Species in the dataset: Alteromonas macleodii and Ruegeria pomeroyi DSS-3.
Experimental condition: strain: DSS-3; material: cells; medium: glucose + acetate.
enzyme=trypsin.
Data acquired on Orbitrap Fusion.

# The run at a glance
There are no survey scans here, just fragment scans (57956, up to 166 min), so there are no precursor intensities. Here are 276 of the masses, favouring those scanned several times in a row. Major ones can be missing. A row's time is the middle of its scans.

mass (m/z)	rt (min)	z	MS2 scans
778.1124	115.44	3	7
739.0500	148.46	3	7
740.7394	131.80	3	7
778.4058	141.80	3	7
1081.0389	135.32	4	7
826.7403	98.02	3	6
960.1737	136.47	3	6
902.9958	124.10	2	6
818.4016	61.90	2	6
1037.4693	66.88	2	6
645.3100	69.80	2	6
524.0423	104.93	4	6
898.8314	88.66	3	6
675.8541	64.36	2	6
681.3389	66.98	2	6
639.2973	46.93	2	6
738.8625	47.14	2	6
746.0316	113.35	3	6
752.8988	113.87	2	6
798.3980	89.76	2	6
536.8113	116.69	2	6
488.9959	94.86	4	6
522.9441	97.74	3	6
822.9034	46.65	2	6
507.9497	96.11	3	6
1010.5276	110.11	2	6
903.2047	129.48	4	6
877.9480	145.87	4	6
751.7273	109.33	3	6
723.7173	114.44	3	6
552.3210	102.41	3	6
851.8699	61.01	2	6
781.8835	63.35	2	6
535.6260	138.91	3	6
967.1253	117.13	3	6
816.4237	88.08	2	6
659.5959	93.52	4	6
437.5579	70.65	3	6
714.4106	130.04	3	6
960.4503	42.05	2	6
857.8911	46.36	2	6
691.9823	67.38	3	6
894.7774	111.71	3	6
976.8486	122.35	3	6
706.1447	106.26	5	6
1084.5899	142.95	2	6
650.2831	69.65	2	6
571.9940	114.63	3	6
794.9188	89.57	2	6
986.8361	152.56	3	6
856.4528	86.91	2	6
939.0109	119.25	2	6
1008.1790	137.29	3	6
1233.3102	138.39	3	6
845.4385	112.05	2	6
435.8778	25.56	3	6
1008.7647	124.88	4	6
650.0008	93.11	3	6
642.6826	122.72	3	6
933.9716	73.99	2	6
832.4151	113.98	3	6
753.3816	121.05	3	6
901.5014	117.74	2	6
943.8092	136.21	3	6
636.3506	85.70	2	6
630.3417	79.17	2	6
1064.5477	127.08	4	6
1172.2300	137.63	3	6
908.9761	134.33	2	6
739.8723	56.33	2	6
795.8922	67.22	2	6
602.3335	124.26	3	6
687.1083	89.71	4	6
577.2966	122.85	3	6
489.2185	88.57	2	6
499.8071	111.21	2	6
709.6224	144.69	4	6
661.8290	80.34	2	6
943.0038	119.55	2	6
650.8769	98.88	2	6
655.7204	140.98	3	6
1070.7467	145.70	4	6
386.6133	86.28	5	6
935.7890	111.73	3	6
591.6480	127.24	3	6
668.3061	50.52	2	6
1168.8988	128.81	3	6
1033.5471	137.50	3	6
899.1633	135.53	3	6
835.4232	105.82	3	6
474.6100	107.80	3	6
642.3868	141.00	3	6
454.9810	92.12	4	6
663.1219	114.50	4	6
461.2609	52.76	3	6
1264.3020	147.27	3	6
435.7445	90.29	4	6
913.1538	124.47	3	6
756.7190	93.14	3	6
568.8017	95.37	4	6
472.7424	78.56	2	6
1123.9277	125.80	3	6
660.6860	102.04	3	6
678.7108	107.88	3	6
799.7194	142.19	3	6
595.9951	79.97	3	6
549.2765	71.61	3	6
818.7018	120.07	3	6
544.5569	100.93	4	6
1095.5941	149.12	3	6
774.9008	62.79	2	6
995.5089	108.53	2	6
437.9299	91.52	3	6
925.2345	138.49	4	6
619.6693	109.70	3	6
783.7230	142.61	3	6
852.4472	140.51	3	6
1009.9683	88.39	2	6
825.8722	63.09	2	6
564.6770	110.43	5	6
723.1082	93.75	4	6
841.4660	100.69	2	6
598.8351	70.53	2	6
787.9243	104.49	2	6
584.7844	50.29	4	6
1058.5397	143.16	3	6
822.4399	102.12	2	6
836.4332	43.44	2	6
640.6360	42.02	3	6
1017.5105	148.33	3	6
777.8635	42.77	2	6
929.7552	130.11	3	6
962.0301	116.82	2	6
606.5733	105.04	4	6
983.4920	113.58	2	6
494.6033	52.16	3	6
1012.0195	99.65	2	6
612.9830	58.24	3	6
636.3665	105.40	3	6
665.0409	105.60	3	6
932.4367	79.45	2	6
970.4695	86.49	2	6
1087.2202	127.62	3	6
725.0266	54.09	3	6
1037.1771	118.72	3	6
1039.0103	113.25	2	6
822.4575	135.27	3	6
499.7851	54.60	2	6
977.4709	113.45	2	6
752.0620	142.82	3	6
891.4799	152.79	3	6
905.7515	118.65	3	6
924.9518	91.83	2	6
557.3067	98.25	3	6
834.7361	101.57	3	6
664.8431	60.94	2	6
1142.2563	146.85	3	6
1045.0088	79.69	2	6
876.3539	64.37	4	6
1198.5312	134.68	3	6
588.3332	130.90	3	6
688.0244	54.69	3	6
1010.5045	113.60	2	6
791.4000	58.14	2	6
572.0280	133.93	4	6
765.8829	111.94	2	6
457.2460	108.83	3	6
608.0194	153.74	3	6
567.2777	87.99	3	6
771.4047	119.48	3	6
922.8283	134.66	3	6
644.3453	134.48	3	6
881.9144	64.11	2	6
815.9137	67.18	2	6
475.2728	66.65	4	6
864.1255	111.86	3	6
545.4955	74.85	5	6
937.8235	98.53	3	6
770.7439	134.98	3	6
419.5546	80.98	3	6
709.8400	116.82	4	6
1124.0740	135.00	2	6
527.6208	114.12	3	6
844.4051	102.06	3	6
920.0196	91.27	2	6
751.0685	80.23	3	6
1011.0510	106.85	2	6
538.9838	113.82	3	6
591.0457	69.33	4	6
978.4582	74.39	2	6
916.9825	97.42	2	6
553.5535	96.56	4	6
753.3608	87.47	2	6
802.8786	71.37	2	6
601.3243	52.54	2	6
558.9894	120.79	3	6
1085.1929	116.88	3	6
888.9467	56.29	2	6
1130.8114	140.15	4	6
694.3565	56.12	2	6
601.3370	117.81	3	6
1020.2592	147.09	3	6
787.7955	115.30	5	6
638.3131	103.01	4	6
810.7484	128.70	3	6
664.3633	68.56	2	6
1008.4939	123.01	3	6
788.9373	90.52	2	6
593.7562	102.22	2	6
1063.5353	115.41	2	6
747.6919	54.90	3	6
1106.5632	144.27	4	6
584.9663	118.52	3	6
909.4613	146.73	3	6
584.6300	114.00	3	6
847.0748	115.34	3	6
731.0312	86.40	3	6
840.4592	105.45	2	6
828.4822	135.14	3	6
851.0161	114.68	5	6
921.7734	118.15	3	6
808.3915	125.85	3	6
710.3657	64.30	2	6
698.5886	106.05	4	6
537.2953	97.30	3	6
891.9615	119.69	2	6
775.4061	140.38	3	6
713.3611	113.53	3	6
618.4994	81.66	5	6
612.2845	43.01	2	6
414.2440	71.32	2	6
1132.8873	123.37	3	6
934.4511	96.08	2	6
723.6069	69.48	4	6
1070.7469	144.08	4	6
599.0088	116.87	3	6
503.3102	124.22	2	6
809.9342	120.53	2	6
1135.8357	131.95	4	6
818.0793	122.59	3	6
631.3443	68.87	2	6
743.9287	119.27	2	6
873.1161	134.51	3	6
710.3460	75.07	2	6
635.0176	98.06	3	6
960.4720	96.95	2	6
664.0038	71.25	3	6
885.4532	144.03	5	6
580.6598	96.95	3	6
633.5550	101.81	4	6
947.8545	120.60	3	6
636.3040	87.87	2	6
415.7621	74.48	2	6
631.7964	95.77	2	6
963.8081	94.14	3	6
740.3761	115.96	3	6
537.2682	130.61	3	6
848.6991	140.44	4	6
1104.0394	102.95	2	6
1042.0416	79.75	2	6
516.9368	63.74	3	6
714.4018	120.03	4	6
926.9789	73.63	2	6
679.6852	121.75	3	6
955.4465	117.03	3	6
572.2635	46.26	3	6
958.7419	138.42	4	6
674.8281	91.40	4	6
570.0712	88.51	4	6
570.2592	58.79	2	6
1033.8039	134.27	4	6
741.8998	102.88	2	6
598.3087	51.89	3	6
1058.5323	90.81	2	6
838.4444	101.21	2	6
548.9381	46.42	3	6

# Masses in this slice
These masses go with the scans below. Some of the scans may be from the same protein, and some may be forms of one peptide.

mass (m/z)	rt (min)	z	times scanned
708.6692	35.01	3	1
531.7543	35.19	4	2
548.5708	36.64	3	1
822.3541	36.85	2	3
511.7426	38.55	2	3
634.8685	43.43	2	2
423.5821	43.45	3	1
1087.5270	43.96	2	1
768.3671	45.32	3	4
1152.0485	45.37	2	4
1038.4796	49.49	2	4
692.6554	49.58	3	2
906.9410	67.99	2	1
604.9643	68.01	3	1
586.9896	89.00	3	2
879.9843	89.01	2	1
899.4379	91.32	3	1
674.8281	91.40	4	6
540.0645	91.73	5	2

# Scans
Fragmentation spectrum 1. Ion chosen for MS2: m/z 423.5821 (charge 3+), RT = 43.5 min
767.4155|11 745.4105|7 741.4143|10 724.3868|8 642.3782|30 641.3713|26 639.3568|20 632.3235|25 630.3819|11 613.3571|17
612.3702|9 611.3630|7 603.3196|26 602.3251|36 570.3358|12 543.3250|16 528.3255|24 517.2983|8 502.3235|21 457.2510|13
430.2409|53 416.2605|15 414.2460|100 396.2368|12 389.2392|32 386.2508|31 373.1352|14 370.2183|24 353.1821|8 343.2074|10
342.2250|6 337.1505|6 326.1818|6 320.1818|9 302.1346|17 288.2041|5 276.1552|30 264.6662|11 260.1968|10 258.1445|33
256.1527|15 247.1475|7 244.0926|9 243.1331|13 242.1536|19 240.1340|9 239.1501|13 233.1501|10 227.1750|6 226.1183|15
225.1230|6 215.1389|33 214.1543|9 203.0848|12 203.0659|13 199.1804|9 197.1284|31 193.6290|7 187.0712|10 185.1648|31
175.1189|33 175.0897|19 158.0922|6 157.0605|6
Top candidate: VRGTPQQIIEK
Estimated confidence: firm, 99%
Fragment ions: 276.1552 is y2, 389.2392 is y3, 502.3235 is y4, 630.3819 is y5, 414.2460 is b4, 256.1527 is b5++, 639.3568 is b6, 320.1818 is b6++, 767.4155 is b7, 258.1445 is y2-H2O, 612.3702 is y5-H2O, 613.3571 is y5-NH3, 741.4143 is y6-NH3, 239.1501 is b2-NH3, 396.2368 is b4-H2O, 247.1475 is b5-H2O++, 386.2508 is a4, 611.3630 is a6
Likely interfering peptide: AMALNPAR (2+, m/z 422.23): 175.1189 is y1, 203.0848 is b2, 343.2074 is y3, 457.2510 is y4, 570.3358 is y5, 641.3713 is y6

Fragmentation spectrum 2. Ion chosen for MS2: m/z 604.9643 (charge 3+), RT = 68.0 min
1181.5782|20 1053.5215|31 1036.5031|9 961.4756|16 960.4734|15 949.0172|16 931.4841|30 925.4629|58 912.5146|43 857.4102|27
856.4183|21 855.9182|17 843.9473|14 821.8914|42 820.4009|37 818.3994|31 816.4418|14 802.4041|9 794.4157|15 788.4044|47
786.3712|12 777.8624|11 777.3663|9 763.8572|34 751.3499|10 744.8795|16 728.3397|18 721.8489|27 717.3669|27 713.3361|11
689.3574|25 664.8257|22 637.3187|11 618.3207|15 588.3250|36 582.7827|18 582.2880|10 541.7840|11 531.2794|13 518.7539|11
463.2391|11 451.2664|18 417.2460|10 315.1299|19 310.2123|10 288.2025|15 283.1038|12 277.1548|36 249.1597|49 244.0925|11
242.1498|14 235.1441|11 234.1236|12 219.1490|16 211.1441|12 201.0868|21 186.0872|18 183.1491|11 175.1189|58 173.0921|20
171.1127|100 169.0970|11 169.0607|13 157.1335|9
Top candidate: VAAENFQQHAEHYLR
Estimated confidence: firm, 99%
Fragment ions: 175.1189 is y1, 288.2025 is y2, 451.2664 is y3, 588.3250 is y4, 717.3669 is y5, 788.4044 is y6, 925.4629 is y7, 463.2391 is y7++, 1053.5215 is y8, 1181.5782 is y9, 664.8257 is y10++, 721.8489 is y11++, 786.3712 is y12++, 821.8914 is y13++, 857.4102 is y14++, 171.1127 is b2, 242.1498 is b3, 1036.5031 is y8-NH3, 518.7539 is y8-NH3++, 582.2880 is y9-H2O++, 582.7827 is y9-NH3++, 713.3361 is y11-NH3++, 777.3663 is y12-H2O++, 777.8624 is y12-NH3++, 173.0921 is internal AE-CO, 201.0868 is internal AE, 244.0925 is internal EN, 315.1299 is internal AEN
Likely interfering peptide: IYIEAGSGIER (2+, m/z 604.32): 277.1548 is b2, 417.2460 is y3, 618.3207 is y6, 689.3574 is y7, 818.3994 is y8, 931.4841 is y9

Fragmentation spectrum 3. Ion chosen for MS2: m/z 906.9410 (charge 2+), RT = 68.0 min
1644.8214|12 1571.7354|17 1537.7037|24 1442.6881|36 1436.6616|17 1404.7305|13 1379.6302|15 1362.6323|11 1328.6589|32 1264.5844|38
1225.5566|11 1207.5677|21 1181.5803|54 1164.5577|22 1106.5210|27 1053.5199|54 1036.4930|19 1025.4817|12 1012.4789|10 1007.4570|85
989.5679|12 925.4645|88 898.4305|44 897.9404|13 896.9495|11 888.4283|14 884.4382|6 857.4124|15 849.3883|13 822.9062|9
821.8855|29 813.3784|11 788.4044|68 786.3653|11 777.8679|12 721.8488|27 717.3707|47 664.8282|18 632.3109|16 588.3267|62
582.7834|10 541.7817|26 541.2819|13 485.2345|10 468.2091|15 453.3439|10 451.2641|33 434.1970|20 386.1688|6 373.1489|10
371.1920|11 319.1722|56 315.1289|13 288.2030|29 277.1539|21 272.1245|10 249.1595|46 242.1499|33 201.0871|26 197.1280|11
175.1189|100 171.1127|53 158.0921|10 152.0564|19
Same neutral mass as scan 2, at another charge and at about the same time. Recurring here: scan 2's y7, y8, y9, y10++, y11++, y12++, y13++ and y14++.
Top candidate: VAAENFQQHAEHYLR
Estimated confidence: firm, 99%
Fragment ions: 175.1189 is y1, 288.2030 is y2, 451.2641 is y3, 588.3267 is y4, 717.3707 is y5, 788.4044 is y6, 925.4645 is y7, 1053.5199 is y8, 1181.5803 is y9, 1328.6589 is y10, 664.8282 is y10++, 1442.6881 is y11, 721.8488 is y11++, 1571.7354 is y12, 786.3653 is y12++, 821.8855 is y13++, 857.4124 is y14++, 171.1127 is b2, 242.1499 is b3, 371.1920 is b4, 485.2345 is b5, 632.3109 is b6, 888.4283 is b8, 1025.4817 is b9, 1225.5566 is b11, 1362.6323 is b12, 158.0921 is y1-NH3, 1036.4930 is y8-NH3, 1164.5577 is y9-NH3, 582.7834 is y9-NH3++, 777.8679 is y12-NH3++, 813.3784 is y13-NH3++, 468.2091 is b5-NH3, 1007.4570 is b9-H2O, 897.9404 is precursor-H2O++, 898.4305 is precursor-NH3++, 201.0871 is internal AE, 249.1595 is internal YL-CO, 272.1245 is internal AAE, 277.1539 is internal YL, 315.1289 is internal AEN, 386.1688 is internal AAEN

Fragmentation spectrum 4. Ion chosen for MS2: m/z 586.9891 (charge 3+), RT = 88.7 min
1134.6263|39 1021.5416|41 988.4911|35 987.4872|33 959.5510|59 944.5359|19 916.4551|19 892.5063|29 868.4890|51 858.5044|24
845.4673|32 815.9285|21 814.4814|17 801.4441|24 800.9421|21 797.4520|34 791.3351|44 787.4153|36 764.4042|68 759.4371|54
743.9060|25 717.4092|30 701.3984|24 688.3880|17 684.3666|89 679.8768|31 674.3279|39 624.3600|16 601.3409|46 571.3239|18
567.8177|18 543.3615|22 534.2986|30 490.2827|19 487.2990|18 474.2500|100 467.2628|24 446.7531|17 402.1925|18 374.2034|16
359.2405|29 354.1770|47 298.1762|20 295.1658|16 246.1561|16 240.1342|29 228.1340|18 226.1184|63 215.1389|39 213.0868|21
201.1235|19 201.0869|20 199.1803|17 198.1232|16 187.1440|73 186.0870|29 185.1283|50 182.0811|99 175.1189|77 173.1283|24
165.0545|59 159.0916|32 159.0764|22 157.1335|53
Top candidate: GTPQQIIEKYNQLAR
Estimated confidence: firm, 99%
Fragment ions: 175.1189 is y1, 246.1561 is y2, 359.2405 is y3, 487.2990 is y4, 601.3409 is y5, 764.4042 is y6, 892.5063 is y7, 446.7531 is y7++, 1021.5416 is y8, 1134.6263 is y9, 567.8177 is y9++, 624.3600 is y10++, 688.3880 is y11++, 800.9421 is y13++, 534.2986 is y13+++, 159.0764 is b2, 679.8768 is y11-NH3++, 743.9060 is y12-NH3++, 228.1340 is a3, 354.1770 is internal PQQ, 467.2628 is internal PQQI, 801.4441 is y13++ M+1
Likely interfering peptide: ETVQNLMALR (2+, m/z 587.82): 490.2827 is y4, 717.4092 is y6, 845.4673 is y7, 944.5359 is y8

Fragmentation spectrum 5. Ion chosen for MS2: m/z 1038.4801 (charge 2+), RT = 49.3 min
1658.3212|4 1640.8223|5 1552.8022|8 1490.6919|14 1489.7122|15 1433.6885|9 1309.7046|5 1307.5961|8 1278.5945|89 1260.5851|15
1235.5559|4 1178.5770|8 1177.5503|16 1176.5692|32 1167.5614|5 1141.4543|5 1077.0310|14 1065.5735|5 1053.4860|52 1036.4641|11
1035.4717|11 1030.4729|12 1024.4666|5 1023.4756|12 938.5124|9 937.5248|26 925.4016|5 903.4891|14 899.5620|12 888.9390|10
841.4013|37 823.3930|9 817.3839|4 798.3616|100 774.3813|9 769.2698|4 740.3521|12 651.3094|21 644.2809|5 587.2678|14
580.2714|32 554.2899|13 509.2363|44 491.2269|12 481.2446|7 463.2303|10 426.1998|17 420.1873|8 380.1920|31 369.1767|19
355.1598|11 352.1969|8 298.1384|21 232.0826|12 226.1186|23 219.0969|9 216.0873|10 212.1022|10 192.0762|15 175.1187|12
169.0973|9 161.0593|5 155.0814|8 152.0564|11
Top candidate: KPAAGEGETPDPQPGGPAEAAE
Estimated confidence: good, 90%
Fragment ions: 219.0969 is y2, 587.2678 is y6, 644.2809 is y7, 798.3616 is y9, 1023.4756 is y11, 1235.5559 is y13, 554.2899 is b6, 740.3521 is b8, 841.4013 is b9, 1053.4860 is b11, 1278.5945 is b13, 1489.7122 is b16, 823.3930 is b9-H2O, 1035.4717 is b11-H2O, 1036.4641 is b11-NH3, 1260.5851 is b13-H2O, 155.0814 is internal PG, 169.0973 is internal PA, 212.1022 is internal PGG, 226.1186 is internal PQ, 298.1384 is internal PAE, 355.1598 is internal GPAE, 369.1767 is internal PAEA, 380.1920 is internal PQPG, 426.1998 is internal PAAGE, 509.2363 is internal PGGPAE

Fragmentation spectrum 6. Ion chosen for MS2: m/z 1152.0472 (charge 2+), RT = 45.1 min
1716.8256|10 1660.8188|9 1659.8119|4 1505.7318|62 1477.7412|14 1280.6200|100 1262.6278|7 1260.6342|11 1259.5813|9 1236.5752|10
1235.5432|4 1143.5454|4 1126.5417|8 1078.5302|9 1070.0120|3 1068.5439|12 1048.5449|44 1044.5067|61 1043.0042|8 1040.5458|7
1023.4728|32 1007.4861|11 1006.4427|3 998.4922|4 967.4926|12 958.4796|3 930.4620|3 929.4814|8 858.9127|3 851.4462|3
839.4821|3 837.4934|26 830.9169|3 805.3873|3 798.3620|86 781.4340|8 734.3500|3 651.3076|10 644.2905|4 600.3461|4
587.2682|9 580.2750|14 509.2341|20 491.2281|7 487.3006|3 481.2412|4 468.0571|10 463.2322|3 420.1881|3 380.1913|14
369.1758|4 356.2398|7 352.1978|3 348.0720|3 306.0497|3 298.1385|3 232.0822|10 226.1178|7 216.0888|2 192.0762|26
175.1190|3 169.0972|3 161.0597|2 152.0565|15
Relative to scan 5, the neutral mass is about 227.13 Da heavier. Shared peaks include scan 5's y6, y7, y9, y11 and y13. Moved by the same mass: scan 5's b6 to 781.4340 (b8 here), b8 to 967.4926 (b10 here), b9 to 1068.5439 (b11 here), b11 to 1280.6200 (b13 here), b13 to 1505.7318 (b15 here).
Top candidate: ARKPAAGEGETPDPQPGGPAEAAE
Estimated confidence: good, 90%
Fragment ions: 587.2682 is y6, 644.2905 is y7, 798.3620 is y9, 1023.4728 is y11, 1235.5432 is y13, 356.2398 is b3, 781.4340 is b8, 967.4926 is b10, 1068.5439 is b11, 1280.6200 is b13, 1505.7318 is b15, 1659.8119 is b17, 1716.8256 is b18, 858.9127 is b18++, 1007.4861 is b21++, 1043.0042 is b22++, 1078.5302 is b23++, 1006.4427 is y11-NH3, 1262.6278 is b13-H2O, 998.4922 is b21-H2O++, 1070.0120 is b23-NH3++, 1040.5458 is a11, 1477.7412 is a15, 1143.5454 is precursor-NH3++, 169.0972 is internal PA, 226.1178 is internal PQ, 298.1385 is internal PAE, 369.1758 is internal PAEA, 380.1913 is internal PQPG, 509.2341 is internal PGGPAE

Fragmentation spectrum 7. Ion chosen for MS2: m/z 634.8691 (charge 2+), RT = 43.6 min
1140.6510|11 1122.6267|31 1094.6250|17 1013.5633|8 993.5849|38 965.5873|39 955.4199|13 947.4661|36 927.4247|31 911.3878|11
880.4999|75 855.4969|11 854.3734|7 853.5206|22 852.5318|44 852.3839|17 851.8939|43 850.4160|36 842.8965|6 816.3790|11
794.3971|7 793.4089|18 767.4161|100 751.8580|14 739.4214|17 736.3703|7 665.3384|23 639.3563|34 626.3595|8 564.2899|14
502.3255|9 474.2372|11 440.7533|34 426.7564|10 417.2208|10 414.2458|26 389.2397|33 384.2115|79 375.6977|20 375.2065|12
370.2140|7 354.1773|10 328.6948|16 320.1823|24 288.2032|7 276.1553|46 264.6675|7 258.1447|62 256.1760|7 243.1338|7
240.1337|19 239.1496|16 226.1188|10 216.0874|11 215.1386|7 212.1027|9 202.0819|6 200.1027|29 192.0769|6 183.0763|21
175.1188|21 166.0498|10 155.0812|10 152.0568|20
The same neutral mass as scan 1, in a different charge state and at about the same time. Shared peaks include that scan's b4, b6, b6++, b7, y2, y3 and y4.
Top candidate: VRGTPQQIIEK
Estimated confidence: firm, 99%
Fragment ions: 276.1553 is y2, 389.2397 is y3, 502.3255 is y4, 855.4969 is y7, 1013.5633 is y9, 256.1760 is b2, 414.2458 is b4, 639.3563 is b6, 320.1823 is b6++, 767.4161 is b7, 384.2115 is b7++, 880.4999 is b8, 440.7533 is b8++, 993.5849 is b9, 1122.6267 is b10, 258.1447 is y2-H2O, 239.1496 is b2-NH3, 375.2065 is b7-H2O++, 375.6977 is b7-NH3++, 739.4214 is a7, 965.5873 is a9, 1094.6250 is a10, 626.3595 is precursor-NH3++, 215.1386 is internal IE-CO, 226.1188 is internal PQ, 243.1338 is internal IE, 354.1773 is internal PQQ

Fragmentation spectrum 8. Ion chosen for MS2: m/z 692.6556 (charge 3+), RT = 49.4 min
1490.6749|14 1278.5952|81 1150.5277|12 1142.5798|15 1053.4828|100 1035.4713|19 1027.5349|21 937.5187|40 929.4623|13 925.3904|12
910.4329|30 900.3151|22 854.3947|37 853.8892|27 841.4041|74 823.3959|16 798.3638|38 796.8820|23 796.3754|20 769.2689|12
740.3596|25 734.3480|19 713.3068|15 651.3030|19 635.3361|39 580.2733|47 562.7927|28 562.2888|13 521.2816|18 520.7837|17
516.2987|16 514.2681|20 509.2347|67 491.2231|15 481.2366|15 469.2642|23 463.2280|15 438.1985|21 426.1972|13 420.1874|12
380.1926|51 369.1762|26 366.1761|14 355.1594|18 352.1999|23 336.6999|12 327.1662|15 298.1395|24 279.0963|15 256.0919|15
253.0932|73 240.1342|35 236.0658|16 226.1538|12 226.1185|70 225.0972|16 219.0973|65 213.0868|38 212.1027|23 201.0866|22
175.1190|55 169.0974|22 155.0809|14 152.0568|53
The same neutral mass as scan 5, at another charge and at about the same time. Shared peaks include scan 5's b8, b9, b11, b13, y2 and y9.
Top candidate: KPAAGEGETPDPQPGGPAEAAE
Estimated confidence: good, 90%
Fragment ions: 219.0973 is y2, 798.3638 is y9, 226.1538 is b2, 740.3596 is b8, 841.4041 is b9, 1053.4828 is b11, 1150.5277 is b12, 1278.5952 is b13, 201.0866 is y2-H2O, 823.3959 is b9-H2O, 1035.4713 is b11-H2O, 212.1027 is internal PGG, 226.1185 is internal GPA, 240.1342 is internal PAA, 298.1395 is internal PAE, 355.1594 is internal GPAE, 369.1762 is internal PAEA, 380.1926 is internal PQPG, 426.1972 is internal PAAGE, 438.1985 is internal PDPQ, 509.2347 is internal PGGPAE

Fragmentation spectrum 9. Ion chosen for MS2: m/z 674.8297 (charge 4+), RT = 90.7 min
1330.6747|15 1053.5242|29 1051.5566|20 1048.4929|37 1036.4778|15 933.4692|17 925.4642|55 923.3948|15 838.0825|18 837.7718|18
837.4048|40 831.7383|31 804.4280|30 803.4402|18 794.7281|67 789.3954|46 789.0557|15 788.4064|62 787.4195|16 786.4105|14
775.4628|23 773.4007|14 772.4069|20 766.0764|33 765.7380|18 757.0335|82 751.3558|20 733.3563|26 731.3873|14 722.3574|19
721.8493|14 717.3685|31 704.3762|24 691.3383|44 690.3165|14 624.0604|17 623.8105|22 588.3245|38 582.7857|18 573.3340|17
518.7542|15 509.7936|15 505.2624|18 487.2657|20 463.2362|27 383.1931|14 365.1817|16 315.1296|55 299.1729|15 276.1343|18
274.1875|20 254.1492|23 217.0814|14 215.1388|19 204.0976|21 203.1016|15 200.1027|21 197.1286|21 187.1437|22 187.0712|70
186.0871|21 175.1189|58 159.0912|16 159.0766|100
Compared with scan 2, the neutral mass is about 883.42 Da heavier. Recurring here: scan 2's y1, y4, y5, y6, y7, y7++, y8 and y11++.
Top candidate: DAQLANDRVAAENFQQHAEHYLR
Estimated confidence: firm, 99%
Fragment ions: 175.1189 is y1, 588.3245 is y4, 717.3685 is y5, 788.4064 is y6, 925.4642 is y7, 463.2362 is y7++, 1053.5242 is y8, 721.8493 is y11++, 733.3563 is y18+++, 757.0335 is y19+++, 794.7281 is y20+++, 187.0712 is b2, 315.1296 is b3, 582.7857 is y9-NH3++, 159.0766 is a2, 186.0871 is internal AN, 200.1027 is internal AQ, 276.1343 is internal FQ, 299.1729 is internal LAN, 722.3574 is y11++ M+1

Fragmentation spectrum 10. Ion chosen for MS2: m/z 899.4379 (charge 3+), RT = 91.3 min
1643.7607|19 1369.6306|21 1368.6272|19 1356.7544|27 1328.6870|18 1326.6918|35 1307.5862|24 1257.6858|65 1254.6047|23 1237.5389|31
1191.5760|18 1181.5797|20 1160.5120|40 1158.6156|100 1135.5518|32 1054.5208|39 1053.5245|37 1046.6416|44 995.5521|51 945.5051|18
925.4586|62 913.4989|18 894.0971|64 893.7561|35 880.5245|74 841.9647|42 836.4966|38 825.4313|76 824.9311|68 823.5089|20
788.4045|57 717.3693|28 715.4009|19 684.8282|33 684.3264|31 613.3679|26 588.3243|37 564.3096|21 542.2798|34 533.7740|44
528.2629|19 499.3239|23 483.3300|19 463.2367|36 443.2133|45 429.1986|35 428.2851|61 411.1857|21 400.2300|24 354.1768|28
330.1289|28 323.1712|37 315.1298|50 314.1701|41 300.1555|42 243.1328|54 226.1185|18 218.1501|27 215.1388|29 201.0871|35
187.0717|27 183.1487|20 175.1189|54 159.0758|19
Same neutral mass as scan 9, at another charge. Shared peaks include scan 9's b3, y1, y4, y5, y6, y7, y7++ and y8.
Top candidate: DAQLANDRVAAENFQQHAEHYLR
Estimated confidence: firm, 99%
Fragment ions: 175.1189 is y1, 588.3243 is y4, 717.3693 is y5, 788.4045 is y6, 925.4586 is y7, 463.2367 is y7++, 1053.5245 is y8, 1181.5797 is y9, 1191.5760 is y20++, 187.0717 is b2, 315.1298 is b3, 1054.5208 is b10, 1254.6047 is b12, 1368.6272 is b13, 684.8282 is b13++, 1643.7607 is b15, 411.1857 is b4-NH3, 159.0758 is a2, 893.7561 is precursor-NH3+++, 894.0971 is precursor-NH3+++ M+1, 1369.6306 is b13 M+1

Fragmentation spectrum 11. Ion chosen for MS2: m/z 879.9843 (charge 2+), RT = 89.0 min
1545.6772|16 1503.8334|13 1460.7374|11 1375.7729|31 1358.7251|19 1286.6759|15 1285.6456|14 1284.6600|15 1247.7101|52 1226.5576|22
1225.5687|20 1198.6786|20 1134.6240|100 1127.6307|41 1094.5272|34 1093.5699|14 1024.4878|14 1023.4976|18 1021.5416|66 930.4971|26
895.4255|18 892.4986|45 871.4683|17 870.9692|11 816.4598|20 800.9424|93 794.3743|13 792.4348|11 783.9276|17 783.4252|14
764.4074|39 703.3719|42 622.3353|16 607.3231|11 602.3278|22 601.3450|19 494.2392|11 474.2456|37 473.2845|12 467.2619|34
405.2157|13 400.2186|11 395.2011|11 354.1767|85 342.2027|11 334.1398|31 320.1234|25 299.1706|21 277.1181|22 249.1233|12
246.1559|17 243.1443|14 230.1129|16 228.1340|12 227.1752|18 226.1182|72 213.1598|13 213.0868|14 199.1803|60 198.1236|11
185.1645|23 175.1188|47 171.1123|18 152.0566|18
The same neutral mass as scan 4, in a different charge state and at about the same time. The peaks in common include scan 4's y1, y2, y5, y6, y7, y8, y9 and y13++.
Top candidate: GTPQQIIEKYNQLAR
Estimated confidence: good, 90%
Fragment ions: 175.1188 is y1, 246.1559 is y2, 601.3450 is y5, 764.4074 is y6, 892.4986 is y7, 1021.5416 is y8, 1134.6240 is y9, 1247.7101 is y10, 1375.7729 is y11, 1503.8334 is y12, 800.9424 is y13++, 792.4348 is y13-NH3++, 494.2392 is b5-H2O, 607.3231 is b6-H2O, 228.1340 is a3, 870.9692 is precursor-H2O++, 871.4683 is precursor-NH3++, 354.1767 is internal PQQ, 467.2619 is internal PQQI
Likely interfering peptide: VIDGFMAQTGDVQYGR (2+, m/z 878.92): 213.1598 is b2, 395.2011 is y3, 794.3743 is y7, 895.4255 is y8, 1094.5272 is y10, 1225.5687 is y11

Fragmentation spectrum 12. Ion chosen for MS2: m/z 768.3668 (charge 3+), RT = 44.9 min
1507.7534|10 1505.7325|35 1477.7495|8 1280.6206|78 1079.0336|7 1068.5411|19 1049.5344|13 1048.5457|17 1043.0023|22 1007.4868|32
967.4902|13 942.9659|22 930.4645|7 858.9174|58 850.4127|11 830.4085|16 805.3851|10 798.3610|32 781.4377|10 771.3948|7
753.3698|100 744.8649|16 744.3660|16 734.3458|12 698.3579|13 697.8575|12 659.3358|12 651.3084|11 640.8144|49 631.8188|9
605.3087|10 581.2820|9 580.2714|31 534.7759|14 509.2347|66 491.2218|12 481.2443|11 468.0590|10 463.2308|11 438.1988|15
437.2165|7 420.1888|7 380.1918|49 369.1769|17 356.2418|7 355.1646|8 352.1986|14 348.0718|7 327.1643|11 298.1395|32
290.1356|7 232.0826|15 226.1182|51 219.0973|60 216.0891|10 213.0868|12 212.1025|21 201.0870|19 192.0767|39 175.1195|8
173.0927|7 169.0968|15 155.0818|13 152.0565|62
Same neutral mass as scan 6, in a different charge state and at about the same time. Shared peaks include scan 6's b10, b11, b13, b15, b18++, b21++, b22++ and y9.
Top candidate: ARKPAAGEGETPDPQPGGPAEAAE
Estimated confidence: good, 90%
Fragment ions: 219.0973 is y2, 290.1356 is y3, 798.3610 is y9, 356.2418 is b3, 781.4377 is b8, 967.4902 is b10, 1068.5411 is b11, 534.7759 is b11++, 1280.6206 is b13, 640.8144 is b13++, 1505.7325 is b15, 753.3698 is b15++, 830.4085 is b17++, 858.9174 is b18++, 942.9659 is b20++, 1007.4868 is b21++, 1043.0023 is b22++, 201.0870 is y2-H2O, 744.3660 is b15-H2O++, 155.0818 is internal PG, 169.0968 is internal PA, 212.1025 is internal PGG, 213.0868 is internal PD, 226.1182 is internal PQ, 298.1395 is internal PAE, 369.1769 is internal PAEA, 380.1918 is internal PQPG, 437.2165 is internal PQPGG, 438.1988 is internal PDPQ, 509.2347 is internal PGGPAE, 744.8649 is b15-H2O++ M+1

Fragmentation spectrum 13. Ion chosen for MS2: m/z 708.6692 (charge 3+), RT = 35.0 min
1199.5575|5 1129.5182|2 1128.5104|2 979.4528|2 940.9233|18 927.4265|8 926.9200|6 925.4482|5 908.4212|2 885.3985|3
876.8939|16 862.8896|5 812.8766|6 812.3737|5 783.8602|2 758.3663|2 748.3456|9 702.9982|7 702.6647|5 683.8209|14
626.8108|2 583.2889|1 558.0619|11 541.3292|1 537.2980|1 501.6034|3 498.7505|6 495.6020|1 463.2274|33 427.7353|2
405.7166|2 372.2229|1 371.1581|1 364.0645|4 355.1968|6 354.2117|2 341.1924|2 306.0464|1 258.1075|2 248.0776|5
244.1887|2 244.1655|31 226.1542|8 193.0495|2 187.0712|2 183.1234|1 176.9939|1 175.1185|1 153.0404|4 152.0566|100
Top candidate: RAPRAEEDAPASDEAGEQPK
Estimated confidence: firm, 99%
Fragment ions: 244.1655 is y2, 372.2229 is y3, 758.3663 is y7, 1128.5104 is y11, 1199.5575 is y12, 341.1924 is b6++, 405.7166 is b7++, 925.4482 is b8, 463.2274 is b8++, 498.7505 is b9++, 683.8209 is b13++, 748.3456 is b14++, 783.8602 is b15++, 812.3737 is b16++, 876.8939 is b17++, 940.9233 is b18++, 226.1542 is y2-H2O, 354.2117 is y3-H2O, 355.1968 is y3-NH3, 908.4212 is b8-NH3, 979.4528 is b9-NH3, 702.6647 is precursor-H2O+++, 702.9982 is precursor-NH3+++, 187.0712 is internal DA, 258.1075 is internal EQ, 371.1581 is internal PASD, 812.8766 is b16++ M+1, 1129.5182 is y11 M+1

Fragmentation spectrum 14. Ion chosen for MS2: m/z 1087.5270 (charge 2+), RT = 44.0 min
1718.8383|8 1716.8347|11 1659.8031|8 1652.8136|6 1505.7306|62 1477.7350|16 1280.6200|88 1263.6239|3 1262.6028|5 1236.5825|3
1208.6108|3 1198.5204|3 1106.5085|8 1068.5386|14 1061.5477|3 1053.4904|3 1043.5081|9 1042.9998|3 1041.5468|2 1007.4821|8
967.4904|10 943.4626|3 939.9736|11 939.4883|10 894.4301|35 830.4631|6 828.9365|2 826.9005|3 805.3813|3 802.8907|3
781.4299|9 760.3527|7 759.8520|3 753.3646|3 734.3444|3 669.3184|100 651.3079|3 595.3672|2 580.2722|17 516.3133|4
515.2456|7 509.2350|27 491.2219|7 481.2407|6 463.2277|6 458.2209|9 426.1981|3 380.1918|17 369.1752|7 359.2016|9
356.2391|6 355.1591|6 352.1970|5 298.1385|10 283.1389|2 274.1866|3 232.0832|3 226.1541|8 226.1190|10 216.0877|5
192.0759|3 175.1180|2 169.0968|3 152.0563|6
Relative to scan 12, this peptide measures about 129.04 Da lighter. Recurring here: that scan's b8, b10, b11, b13, b15, b15++, b21++ and b22++. Moved by the same mass: that scan's y9 to 669.3184 (y8 here).
Top candidate: ARKPAAGEGETPDPQPGGPAEAA
Estimated confidence: firm, 99%
Fragment ions: 458.2209 is y5, 515.2456 is y6, 669.3184 is y8, 894.4301 is y10, 1106.5085 is y12, 356.2391 is b3, 595.3672 is b6, 781.4299 is b8, 967.4904 is b10, 1068.5386 is b11, 1280.6200 is b13, 1505.7306 is b15, 753.3646 is b15++, 1659.8031 is b17, 1716.8347 is b18, 1007.4821 is b21++, 1042.9998 is b22++, 651.3079 is y8-H2O, 1262.6028 is b13-H2O, 1477.7350 is a15, 169.0968 is internal PA, 226.1190 is internal PQ, 226.1541 is internal KP, 283.1389 is internal QPG, 298.1385 is internal PAE, 355.1591 is internal GPAE, 369.1752 is internal PAEA, 380.1918 is internal PQPG, 426.1981 is internal PAAGE, 509.2350 is internal PGGPAE

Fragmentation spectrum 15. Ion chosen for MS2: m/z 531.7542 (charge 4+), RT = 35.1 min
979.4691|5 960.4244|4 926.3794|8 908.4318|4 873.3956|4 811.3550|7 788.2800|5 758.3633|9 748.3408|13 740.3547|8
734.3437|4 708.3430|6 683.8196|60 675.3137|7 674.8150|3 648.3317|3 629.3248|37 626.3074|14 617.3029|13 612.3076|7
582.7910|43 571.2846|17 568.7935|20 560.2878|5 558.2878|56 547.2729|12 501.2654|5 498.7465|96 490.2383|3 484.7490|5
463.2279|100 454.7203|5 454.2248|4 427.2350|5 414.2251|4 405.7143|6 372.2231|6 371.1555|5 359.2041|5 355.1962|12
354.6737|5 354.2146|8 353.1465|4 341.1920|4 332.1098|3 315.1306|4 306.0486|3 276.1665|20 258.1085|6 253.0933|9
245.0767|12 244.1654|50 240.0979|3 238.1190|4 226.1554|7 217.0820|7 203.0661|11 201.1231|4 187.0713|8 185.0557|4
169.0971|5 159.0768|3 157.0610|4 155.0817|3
The same neutral mass as scan 13, at another charge and at about the same time. Recurring here: scan 13's b7++, b8++, b9++, b13++, b14++, y2, y3 and y7.
Top candidate: RAPRAEEDAPASDEAGEQPK
Estimated confidence: firm, 99%
Fragment ions: 244.1654 is y2, 372.2231 is y3, 501.2654 is y4, 558.2878 is y5, 629.3248 is y6, 758.3633 is y7, 873.3956 is y8, 960.4244 is y9, 341.1920 is b6++, 405.7143 is b7++, 463.2279 is b8++, 498.7465 is b9++, 547.2729 is b10++, 582.7910 is b11++, 626.3074 is b12++, 683.8196 is b13++, 748.3408 is b14++, 226.1554 is y2-H2O, 354.2146 is y3-H2O, 355.1962 is y3-NH3, 740.3547 is y7-H2O, 454.2248 is b8-H2O++, 617.3029 is b12-H2O++, 674.8150 is b13-H2O++, 675.3137 is b13-NH3++, 159.0768 is internal AS, 169.0971 is internal AP, 185.0557 is internal SD-H2O, 187.0713 is internal DA, 203.0661 is internal SD, 217.0820 is internal ED-CO, 240.0979 is internal EQ-H2O, 245.0767 is internal ED, 258.1085 is internal EQ, 315.1306 is internal GEQ, 332.1098 is internal SDE, 371.1555 is internal PASD

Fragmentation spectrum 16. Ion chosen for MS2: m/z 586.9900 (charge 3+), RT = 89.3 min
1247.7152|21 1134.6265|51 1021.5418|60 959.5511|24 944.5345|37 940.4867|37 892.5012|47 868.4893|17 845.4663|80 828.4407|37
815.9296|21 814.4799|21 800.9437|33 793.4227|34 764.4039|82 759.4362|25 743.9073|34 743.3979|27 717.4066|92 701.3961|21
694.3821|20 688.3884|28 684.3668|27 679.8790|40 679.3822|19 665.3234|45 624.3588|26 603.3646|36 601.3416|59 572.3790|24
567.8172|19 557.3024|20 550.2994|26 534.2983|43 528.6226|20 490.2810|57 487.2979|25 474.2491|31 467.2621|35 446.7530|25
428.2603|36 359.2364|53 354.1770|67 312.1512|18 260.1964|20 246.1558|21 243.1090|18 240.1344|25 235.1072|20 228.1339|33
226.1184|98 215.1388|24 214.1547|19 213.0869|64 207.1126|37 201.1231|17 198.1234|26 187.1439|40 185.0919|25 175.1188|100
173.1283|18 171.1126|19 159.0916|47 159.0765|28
The same precursor as scan 4. Recurring here: scan 4's y7++, y8, y9, y9++, y10++, y11++, y13++ and y13+++.
Top candidate: GTPQQIIEKYNQLAR
Estimated confidence: firm, 99%
Fragment ions: 175.1188 is y1, 246.1558 is y2, 359.2364 is y3, 487.2979 is y4, 601.3416 is y5, 764.4039 is y6, 892.5012 is y7, 446.7530 is y7++, 1021.5418 is y8, 1134.6265 is y9, 567.8172 is y9++, 1247.7152 is y10, 624.3588 is y10++, 688.3884 is y11++, 800.9437 is y13++, 534.2983 is y13+++, 159.0765 is b2, 679.3822 is y11-H2O++, 679.8790 is y11-NH3++, 743.9073 is y12-NH3++, 228.1339 is a3, 354.1770 is internal PQQ, 467.2621 is internal PQQI
Likely interfering peptide: ETVQNLMALR (2+, m/z 587.82): 490.2810 is y4, 603.3646 is y5, 717.4066 is y6, 845.4663 is y7, 944.5345 is y8

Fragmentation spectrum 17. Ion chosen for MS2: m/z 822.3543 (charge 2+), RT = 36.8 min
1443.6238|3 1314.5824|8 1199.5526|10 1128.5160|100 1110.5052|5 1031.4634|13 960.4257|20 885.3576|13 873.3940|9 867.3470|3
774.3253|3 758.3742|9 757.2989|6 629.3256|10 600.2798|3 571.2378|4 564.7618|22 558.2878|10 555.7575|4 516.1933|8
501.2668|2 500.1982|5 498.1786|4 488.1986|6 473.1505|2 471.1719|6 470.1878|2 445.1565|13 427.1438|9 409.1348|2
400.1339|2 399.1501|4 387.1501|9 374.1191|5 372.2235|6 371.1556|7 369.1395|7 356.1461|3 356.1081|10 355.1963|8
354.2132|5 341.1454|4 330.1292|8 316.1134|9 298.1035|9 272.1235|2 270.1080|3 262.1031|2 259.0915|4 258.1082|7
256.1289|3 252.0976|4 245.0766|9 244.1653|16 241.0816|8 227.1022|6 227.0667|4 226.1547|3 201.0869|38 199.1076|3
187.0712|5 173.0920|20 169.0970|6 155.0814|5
Relative to scan 13, this peptide measures about 480.29 Da lighter. Shared peaks include that scan's y2, y3, y7, y11 and y12. Shifted by that mass: that scan's b8 to 445.1565 (b4 here).
Top candidate: AEEDAPASDEAGEQPK
Estimated confidence: firm, 99%
Fragment ions: 244.1653 is y2, 372.2235 is y3, 501.2668 is y4, 558.2878 is y5, 629.3256 is y6, 758.3742 is y7, 873.3940 is y8, 960.4257 is y9, 1031.4634 is y10, 1128.5160 is y11, 564.7618 is y11++, 1199.5526 is y12, 600.2798 is y12++, 1314.5824 is y13, 1443.6238 is y14, 201.0869 is b2, 330.1292 is b3, 445.1565 is b4, 516.1933 is b5, 226.1547 is y2-H2O, 354.2132 is y3-H2O, 355.1963 is y3-NH3, 1110.5052 is y11-H2O, 555.7575 is y11-H2O++, 427.1438 is b4-H2O, 498.1786 is b5-H2O, 173.0920 is a2, 488.1986 is a5, 169.0970 is internal AP, 187.0712 is internal DA, 227.0667 is internal ED-H2O, 241.0816 is internal EE-H2O, 245.0766 is internal ED, 256.1289 is internal PAS, 258.1082 is internal EQ, 259.0915 is internal EE, 298.1035 is internal EDA-H2O, 316.1134 is internal EDA, 356.1081 is internal EED-H2O, 371.1556 is internal PASD, 374.1191 is internal EED, 387.1501 is internal EAGE, 500.1982 is internal PASDE, 571.2378 is internal PASDEA

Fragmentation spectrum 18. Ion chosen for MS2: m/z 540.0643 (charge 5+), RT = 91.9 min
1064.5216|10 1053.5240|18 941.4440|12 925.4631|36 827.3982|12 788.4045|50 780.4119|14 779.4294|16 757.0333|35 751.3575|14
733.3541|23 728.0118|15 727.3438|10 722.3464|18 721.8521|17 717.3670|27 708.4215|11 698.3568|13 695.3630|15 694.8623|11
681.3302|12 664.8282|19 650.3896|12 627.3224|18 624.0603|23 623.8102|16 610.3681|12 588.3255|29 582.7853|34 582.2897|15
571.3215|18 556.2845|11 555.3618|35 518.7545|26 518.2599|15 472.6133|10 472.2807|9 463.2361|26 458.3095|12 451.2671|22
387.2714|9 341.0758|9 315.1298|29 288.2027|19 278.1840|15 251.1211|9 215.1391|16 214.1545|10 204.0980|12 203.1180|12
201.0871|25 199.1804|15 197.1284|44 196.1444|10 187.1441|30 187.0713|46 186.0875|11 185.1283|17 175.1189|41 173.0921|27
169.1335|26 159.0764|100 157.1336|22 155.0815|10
The same neutral mass as scan 9, in a different charge state. Recurring here: scan 9's y5, y6, y7, y7++, y8, y11++, y18+++ and y19+++.
Top candidate: DAQLANDRVAAENFQQHAEHYLR
Estimated confidence: firm, 99%
Fragment ions: 175.1189 is y1, 288.2027 is y2, 451.2671 is y3, 588.3255 is y4, 717.3670 is y5, 788.4045 is y6, 925.4631 is y7, 463.2361 is y7++, 1053.5240 is y8, 664.8282 is y10++, 721.8521 is y11++, 733.3541 is y18+++, 757.0333 is y19+++, 187.0713 is b2, 315.1298 is b3, 518.2599 is y8-H2O++, 582.2897 is y9-H2O++, 582.7853 is y9-NH3++, 159.0764 is a2, 157.1336 is internal LA-CO, 173.0921 is internal AE-CO, 185.1283 is internal LA, 186.0875 is internal AN, 201.0871 is internal AE

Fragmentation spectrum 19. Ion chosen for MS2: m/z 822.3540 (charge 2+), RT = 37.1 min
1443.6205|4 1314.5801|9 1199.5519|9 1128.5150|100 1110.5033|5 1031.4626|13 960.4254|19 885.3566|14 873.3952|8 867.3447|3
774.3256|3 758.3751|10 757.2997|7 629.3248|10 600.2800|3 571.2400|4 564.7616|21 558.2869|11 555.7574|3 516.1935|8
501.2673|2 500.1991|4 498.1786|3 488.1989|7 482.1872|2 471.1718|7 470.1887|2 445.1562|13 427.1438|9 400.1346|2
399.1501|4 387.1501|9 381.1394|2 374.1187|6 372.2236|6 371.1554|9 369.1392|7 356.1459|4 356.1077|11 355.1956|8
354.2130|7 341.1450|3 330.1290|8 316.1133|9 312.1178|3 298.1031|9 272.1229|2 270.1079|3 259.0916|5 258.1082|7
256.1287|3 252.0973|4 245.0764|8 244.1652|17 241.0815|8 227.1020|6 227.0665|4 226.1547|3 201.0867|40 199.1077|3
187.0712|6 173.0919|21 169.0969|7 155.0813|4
Same precursor as scan 17 and at about the same time. Recurring here: scan 17's y9, y10, y11, y11++, y12, y12++, y13 and y14.
Top candidate: AEEDAPASDEAGEQPK
Estimated confidence: firm, 99%
Fragment ions: 244.1652 is y2, 372.2236 is y3, 501.2673 is y4, 558.2869 is y5, 629.3248 is y6, 873.3952 is y8, 960.4254 is y9, 1031.4626 is y10, 1128.5150 is y11, 564.7616 is y11++, 1199.5519 is y12, 600.2800 is y12++, 1314.5801 is y13, 1443.6205 is y14, 201.0867 is b2, 330.1290 is b3, 445.1562 is b4, 516.1935 is b5, 226.1547 is y2-H2O, 354.2130 is y3-H2O, 355.1956 is y3-NH3, 1110.5033 is y11-H2O, 555.7574 is y11-H2O++, 312.1178 is b3-H2O, 427.1438 is b4-H2O, 498.1786 is b5-H2O, 173.0919 is a2, 488.1989 is a5, 169.0969 is internal AP, 187.0712 is internal DA, 227.0665 is internal ED-H2O, 241.0815 is internal EE-H2O, 245.0764 is internal ED, 256.1287 is internal PAS, 258.1082 is internal EQ, 259.0916 is internal EE, 298.1031 is internal EDA-H2O, 316.1133 is internal EDA, 356.1077 is internal EED-H2O, 371.1554 is internal PASD, 374.1187 is internal EED, 387.1501 is internal EAGE, 500.1991 is internal PASDE

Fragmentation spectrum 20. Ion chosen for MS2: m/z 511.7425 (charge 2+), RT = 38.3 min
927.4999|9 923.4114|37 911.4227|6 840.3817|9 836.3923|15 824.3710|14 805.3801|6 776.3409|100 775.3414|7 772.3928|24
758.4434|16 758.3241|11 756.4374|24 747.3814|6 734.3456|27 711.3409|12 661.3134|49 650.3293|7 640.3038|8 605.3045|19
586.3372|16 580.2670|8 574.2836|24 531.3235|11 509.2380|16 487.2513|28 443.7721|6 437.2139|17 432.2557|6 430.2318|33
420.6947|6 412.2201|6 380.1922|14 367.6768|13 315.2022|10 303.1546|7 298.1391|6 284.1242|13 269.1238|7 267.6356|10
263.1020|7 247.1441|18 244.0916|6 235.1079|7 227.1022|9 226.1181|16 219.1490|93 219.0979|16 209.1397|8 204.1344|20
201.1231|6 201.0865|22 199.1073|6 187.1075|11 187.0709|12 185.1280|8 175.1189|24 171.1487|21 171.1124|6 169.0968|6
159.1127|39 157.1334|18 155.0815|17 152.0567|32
Top candidate: VFDSSGPEGK
Estimated confidence: firm, 99%
Fragment ions: 204.1344 is y2, 430.2318 is y4, 487.2513 is y5, 574.2836 is y6, 661.3134 is y7, 776.3409 is y8, 923.4114 is y9, 247.1441 is b2, 187.1075 is y2-NH3, 412.2201 is y4-H2O, 219.1490 is a2, 284.1242 is internal GPE

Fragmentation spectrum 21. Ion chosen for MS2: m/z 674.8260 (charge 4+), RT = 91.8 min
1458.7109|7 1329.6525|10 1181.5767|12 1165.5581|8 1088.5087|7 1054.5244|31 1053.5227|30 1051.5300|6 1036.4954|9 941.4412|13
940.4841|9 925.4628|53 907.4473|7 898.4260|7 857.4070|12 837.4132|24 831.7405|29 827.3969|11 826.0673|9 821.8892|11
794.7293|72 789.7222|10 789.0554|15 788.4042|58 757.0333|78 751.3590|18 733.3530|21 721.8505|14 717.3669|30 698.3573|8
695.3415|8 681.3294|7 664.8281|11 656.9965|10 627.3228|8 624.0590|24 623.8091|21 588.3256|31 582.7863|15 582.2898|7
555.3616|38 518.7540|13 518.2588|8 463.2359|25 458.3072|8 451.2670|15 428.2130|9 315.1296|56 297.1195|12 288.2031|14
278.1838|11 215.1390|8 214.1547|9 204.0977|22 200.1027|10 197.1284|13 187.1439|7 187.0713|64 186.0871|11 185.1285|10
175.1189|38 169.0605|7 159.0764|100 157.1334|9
The same neutral mass as scan 18, at another charge and at about the same time. Recurring here: that scan's y6, y7, y7++, y8, y10++, y11++, y18+++ and y19+++.
Top candidate: DAQLANDRVAAENFQQHAEHYLR
Estimated confidence: firm, 99%
Fragment ions: 175.1189 is y1, 288.2031 is y2, 451.2670 is y3, 588.3256 is y4, 717.3669 is y5, 788.4042 is y6, 925.4628 is y7, 463.2359 is y7++, 1053.5227 is y8, 1181.5767 is y9, 664.8281 is y10++, 721.8505 is y11++, 821.8892 is y13++, 857.4070 is y14++, 656.9965 is y16+++, 695.3415 is y17+++, 733.3530 is y18+++, 757.0333 is y19+++, 794.7293 is y20+++, 837.4132 is y21+++, 187.0713 is b2, 315.1296 is b3, 428.2130 is b4, 1054.5244 is b10, 907.4473 is y7-H2O, 1036.4954 is y8-NH3, 518.2588 is y8-H2O++, 582.2898 is y9-H2O++, 582.7863 is y9-NH3++, 898.4260 is y15-NH3++, 169.0605 is b2-H2O, 297.1195 is b3-H2O, 159.0764 is a2, 157.1334 is internal LA-CO, 185.1285 is internal LA, 186.0871 is internal AN, 200.1027 is internal AQ

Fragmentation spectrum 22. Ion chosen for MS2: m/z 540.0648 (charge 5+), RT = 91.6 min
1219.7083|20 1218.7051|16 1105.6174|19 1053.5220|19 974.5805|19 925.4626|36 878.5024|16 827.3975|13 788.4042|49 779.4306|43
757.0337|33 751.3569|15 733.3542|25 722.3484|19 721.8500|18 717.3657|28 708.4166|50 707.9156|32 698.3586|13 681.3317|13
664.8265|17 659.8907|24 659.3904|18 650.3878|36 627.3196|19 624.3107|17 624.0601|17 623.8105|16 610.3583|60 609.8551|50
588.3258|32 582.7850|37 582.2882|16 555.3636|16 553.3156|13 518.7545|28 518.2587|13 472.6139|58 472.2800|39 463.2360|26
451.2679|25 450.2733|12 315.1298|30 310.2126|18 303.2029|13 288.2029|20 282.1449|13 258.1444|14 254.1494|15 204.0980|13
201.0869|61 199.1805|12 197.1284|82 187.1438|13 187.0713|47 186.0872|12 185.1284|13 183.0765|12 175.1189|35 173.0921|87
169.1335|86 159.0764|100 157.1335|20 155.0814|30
Same neutral mass as scan 9, in a different charge state. Shared peaks include scan 9's y5, y6, y7, y7++, y8, y11++, y18+++ and y19+++.
Top candidate: DAQLANDRVAAENFQQHAEHYLR
Estimated confidence: firm, 99%
Fragment ions: 175.1189 is y1, 288.2029 is y2, 451.2679 is y3, 588.3258 is y4, 717.3657 is y5, 788.4042 is y6, 925.4626 is y7, 463.2360 is y7++, 1053.5220 is y8, 664.8265 is y10++, 721.8500 is y11++, 733.3542 is y18+++, 757.0337 is y19+++, 187.0713 is b2, 315.1298 is b3, 518.2587 is y8-H2O++, 582.2882 is y9-H2O++, 582.7850 is y9-NH3++, 159.0764 is a2, 722.3484 is y11++ M+1
Likely interfering peptide: EAVESLFGVK (2+, m/z 539.79): 201.0869 is b2, 303.2029 is y3, 450.2733 is y4, 650.3878 is y6, 779.4306 is y7, 878.5024 is y8

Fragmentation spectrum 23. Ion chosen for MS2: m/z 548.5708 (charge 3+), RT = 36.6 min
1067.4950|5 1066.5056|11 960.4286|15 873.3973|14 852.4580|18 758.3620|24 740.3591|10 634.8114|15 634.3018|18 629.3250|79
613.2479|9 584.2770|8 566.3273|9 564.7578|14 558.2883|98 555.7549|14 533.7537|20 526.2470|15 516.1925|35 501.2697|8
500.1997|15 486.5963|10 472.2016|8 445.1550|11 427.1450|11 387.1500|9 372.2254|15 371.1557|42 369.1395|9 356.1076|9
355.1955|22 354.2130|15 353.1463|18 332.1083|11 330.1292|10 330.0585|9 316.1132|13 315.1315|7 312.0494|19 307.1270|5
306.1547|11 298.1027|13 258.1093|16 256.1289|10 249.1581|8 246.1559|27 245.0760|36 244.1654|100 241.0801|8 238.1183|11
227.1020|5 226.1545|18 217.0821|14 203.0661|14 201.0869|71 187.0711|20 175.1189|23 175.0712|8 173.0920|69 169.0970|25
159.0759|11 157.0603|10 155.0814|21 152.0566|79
The same neutral mass as scan 19, in a different charge state and at about the same time. The peaks in common include that scan's y2, y3, y4, y5, y6, y8, y9 and y11++.
Top candidate: AEEDAPASDEAGEQPK
Estimated confidence: firm, 99%
Fragment ions: 244.1654 is y2, 372.2254 is y3, 501.2697 is y4, 558.2883 is y5, 629.3250 is y6, 758.3620 is y7, 873.3973 is y8, 960.4286 is y9, 564.7578 is y11++, 201.0869 is b2, 330.1292 is b3, 445.1550 is b4, 516.1925 is b5, 613.2479 is b6, 226.1545 is y2-H2O, 354.2130 is y3-H2O, 355.1955 is y3-NH3, 740.3591 is y7-H2O, 472.2016 is y9-NH3++, 555.7549 is y11-H2O++, 427.1450 is b4-H2O, 173.0920 is a2, 159.0759 is internal AS, 169.0970 is internal AP, 175.0712 is internal SD-CO, 187.0711 is internal DA, 203.0661 is internal SD, 217.0821 is internal ED-CO, 238.1183 is internal PAS-H2O, 245.0760 is internal ED, 256.1289 is internal PAS, 258.1093 is internal EQ, 298.1027 is internal EDA-H2O, 315.1315 is internal GEQ, 316.1132 is internal EDA, 332.1083 is internal SDE, 371.1557 is internal PASD, 387.1500 is internal EAGE, 500.1997 is internal PASDE

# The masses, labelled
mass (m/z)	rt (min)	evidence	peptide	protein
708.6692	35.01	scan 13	RAPRAEEDAPASDEAGEQPK	DUF4167 domain-containing protein (Q5LQM9)
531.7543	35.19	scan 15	RAPRAEEDAPASDEAGEQPK	DUF4167 domain-containing protein (Q5LQM9)
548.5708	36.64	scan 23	AEEDAPASDEAGEQPK	DUF4167 domain-containing protein (Q5LQM9)
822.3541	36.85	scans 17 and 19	AEEDAPASDEAGEQPK	DUF4167 domain-containing protein (Q5LQM9)
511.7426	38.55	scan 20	VFDSSGPEGK	DUF4167 domain-containing protein (Q5LQM9)
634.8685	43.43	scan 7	VRGTPQQIIEK	DUF4167 domain-containing protein (Q5LQM9)
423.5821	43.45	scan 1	VRGTPQQIIEK	DUF4167 domain-containing protein (Q5LQM9)
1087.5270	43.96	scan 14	ARKPAAGEGETPDPQPGGPAEAA	DUF4167 domain-containing protein (Q5LQM9)
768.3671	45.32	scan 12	ARKPAAGEGETPDPQPGGPAEAAE	DUF4167 domain-containing protein (Q5LQM9)
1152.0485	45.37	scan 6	ARKPAAGEGETPDPQPGGPAEAAE	DUF4167 domain-containing protein (Q5LQM9)
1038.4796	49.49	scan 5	KPAAGEGETPDPQPGGPAEAAE	DUF4167 domain-containing protein (Q5LQM9)
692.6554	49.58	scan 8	KPAAGEGETPDPQPGGPAEAAE	DUF4167 domain-containing protein (Q5LQM9)
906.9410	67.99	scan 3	VAAENFQQHAEHYLR	DUF4167 domain-containing protein (Q5LQM9)
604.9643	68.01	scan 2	VAAENFQQHAEHYLR	DUF4167 domain-containing protein (Q5LQM9)
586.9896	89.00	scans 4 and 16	GTPQQIIEKYNQLAR	DUF4167 domain-containing protein (Q5LQM9)
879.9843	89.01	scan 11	GTPQQIIEKYNQLAR	DUF4167 domain-containing protein (Q5LQM9)
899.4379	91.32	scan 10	DAQLANDRVAAENFQQHAEHYLR	DUF4167 domain-containing protein (Q5LQM9)
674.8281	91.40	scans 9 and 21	DAQLANDRVAAENFQQHAEHYLR	DUF4167 domain-containing protein (Q5LQM9)
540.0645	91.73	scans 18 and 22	DAQLANDRVAAENFQQHAEHYLR	DUF4167 domain-containing protein (Q5LQM9)

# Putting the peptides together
- Scans 1, 2, 3, 4, 5, 6, 7, 8, 9, 10, 11, 12, 13, 14, 15, 16, 17, 18, 19, 20, 21, 22 and 23: 10 peptides of DUF4167 domain-containing protein (SPO2459, Q5LQM9). These scans cover residues 51-100, 185-204 and 213-236 of its 236 residues.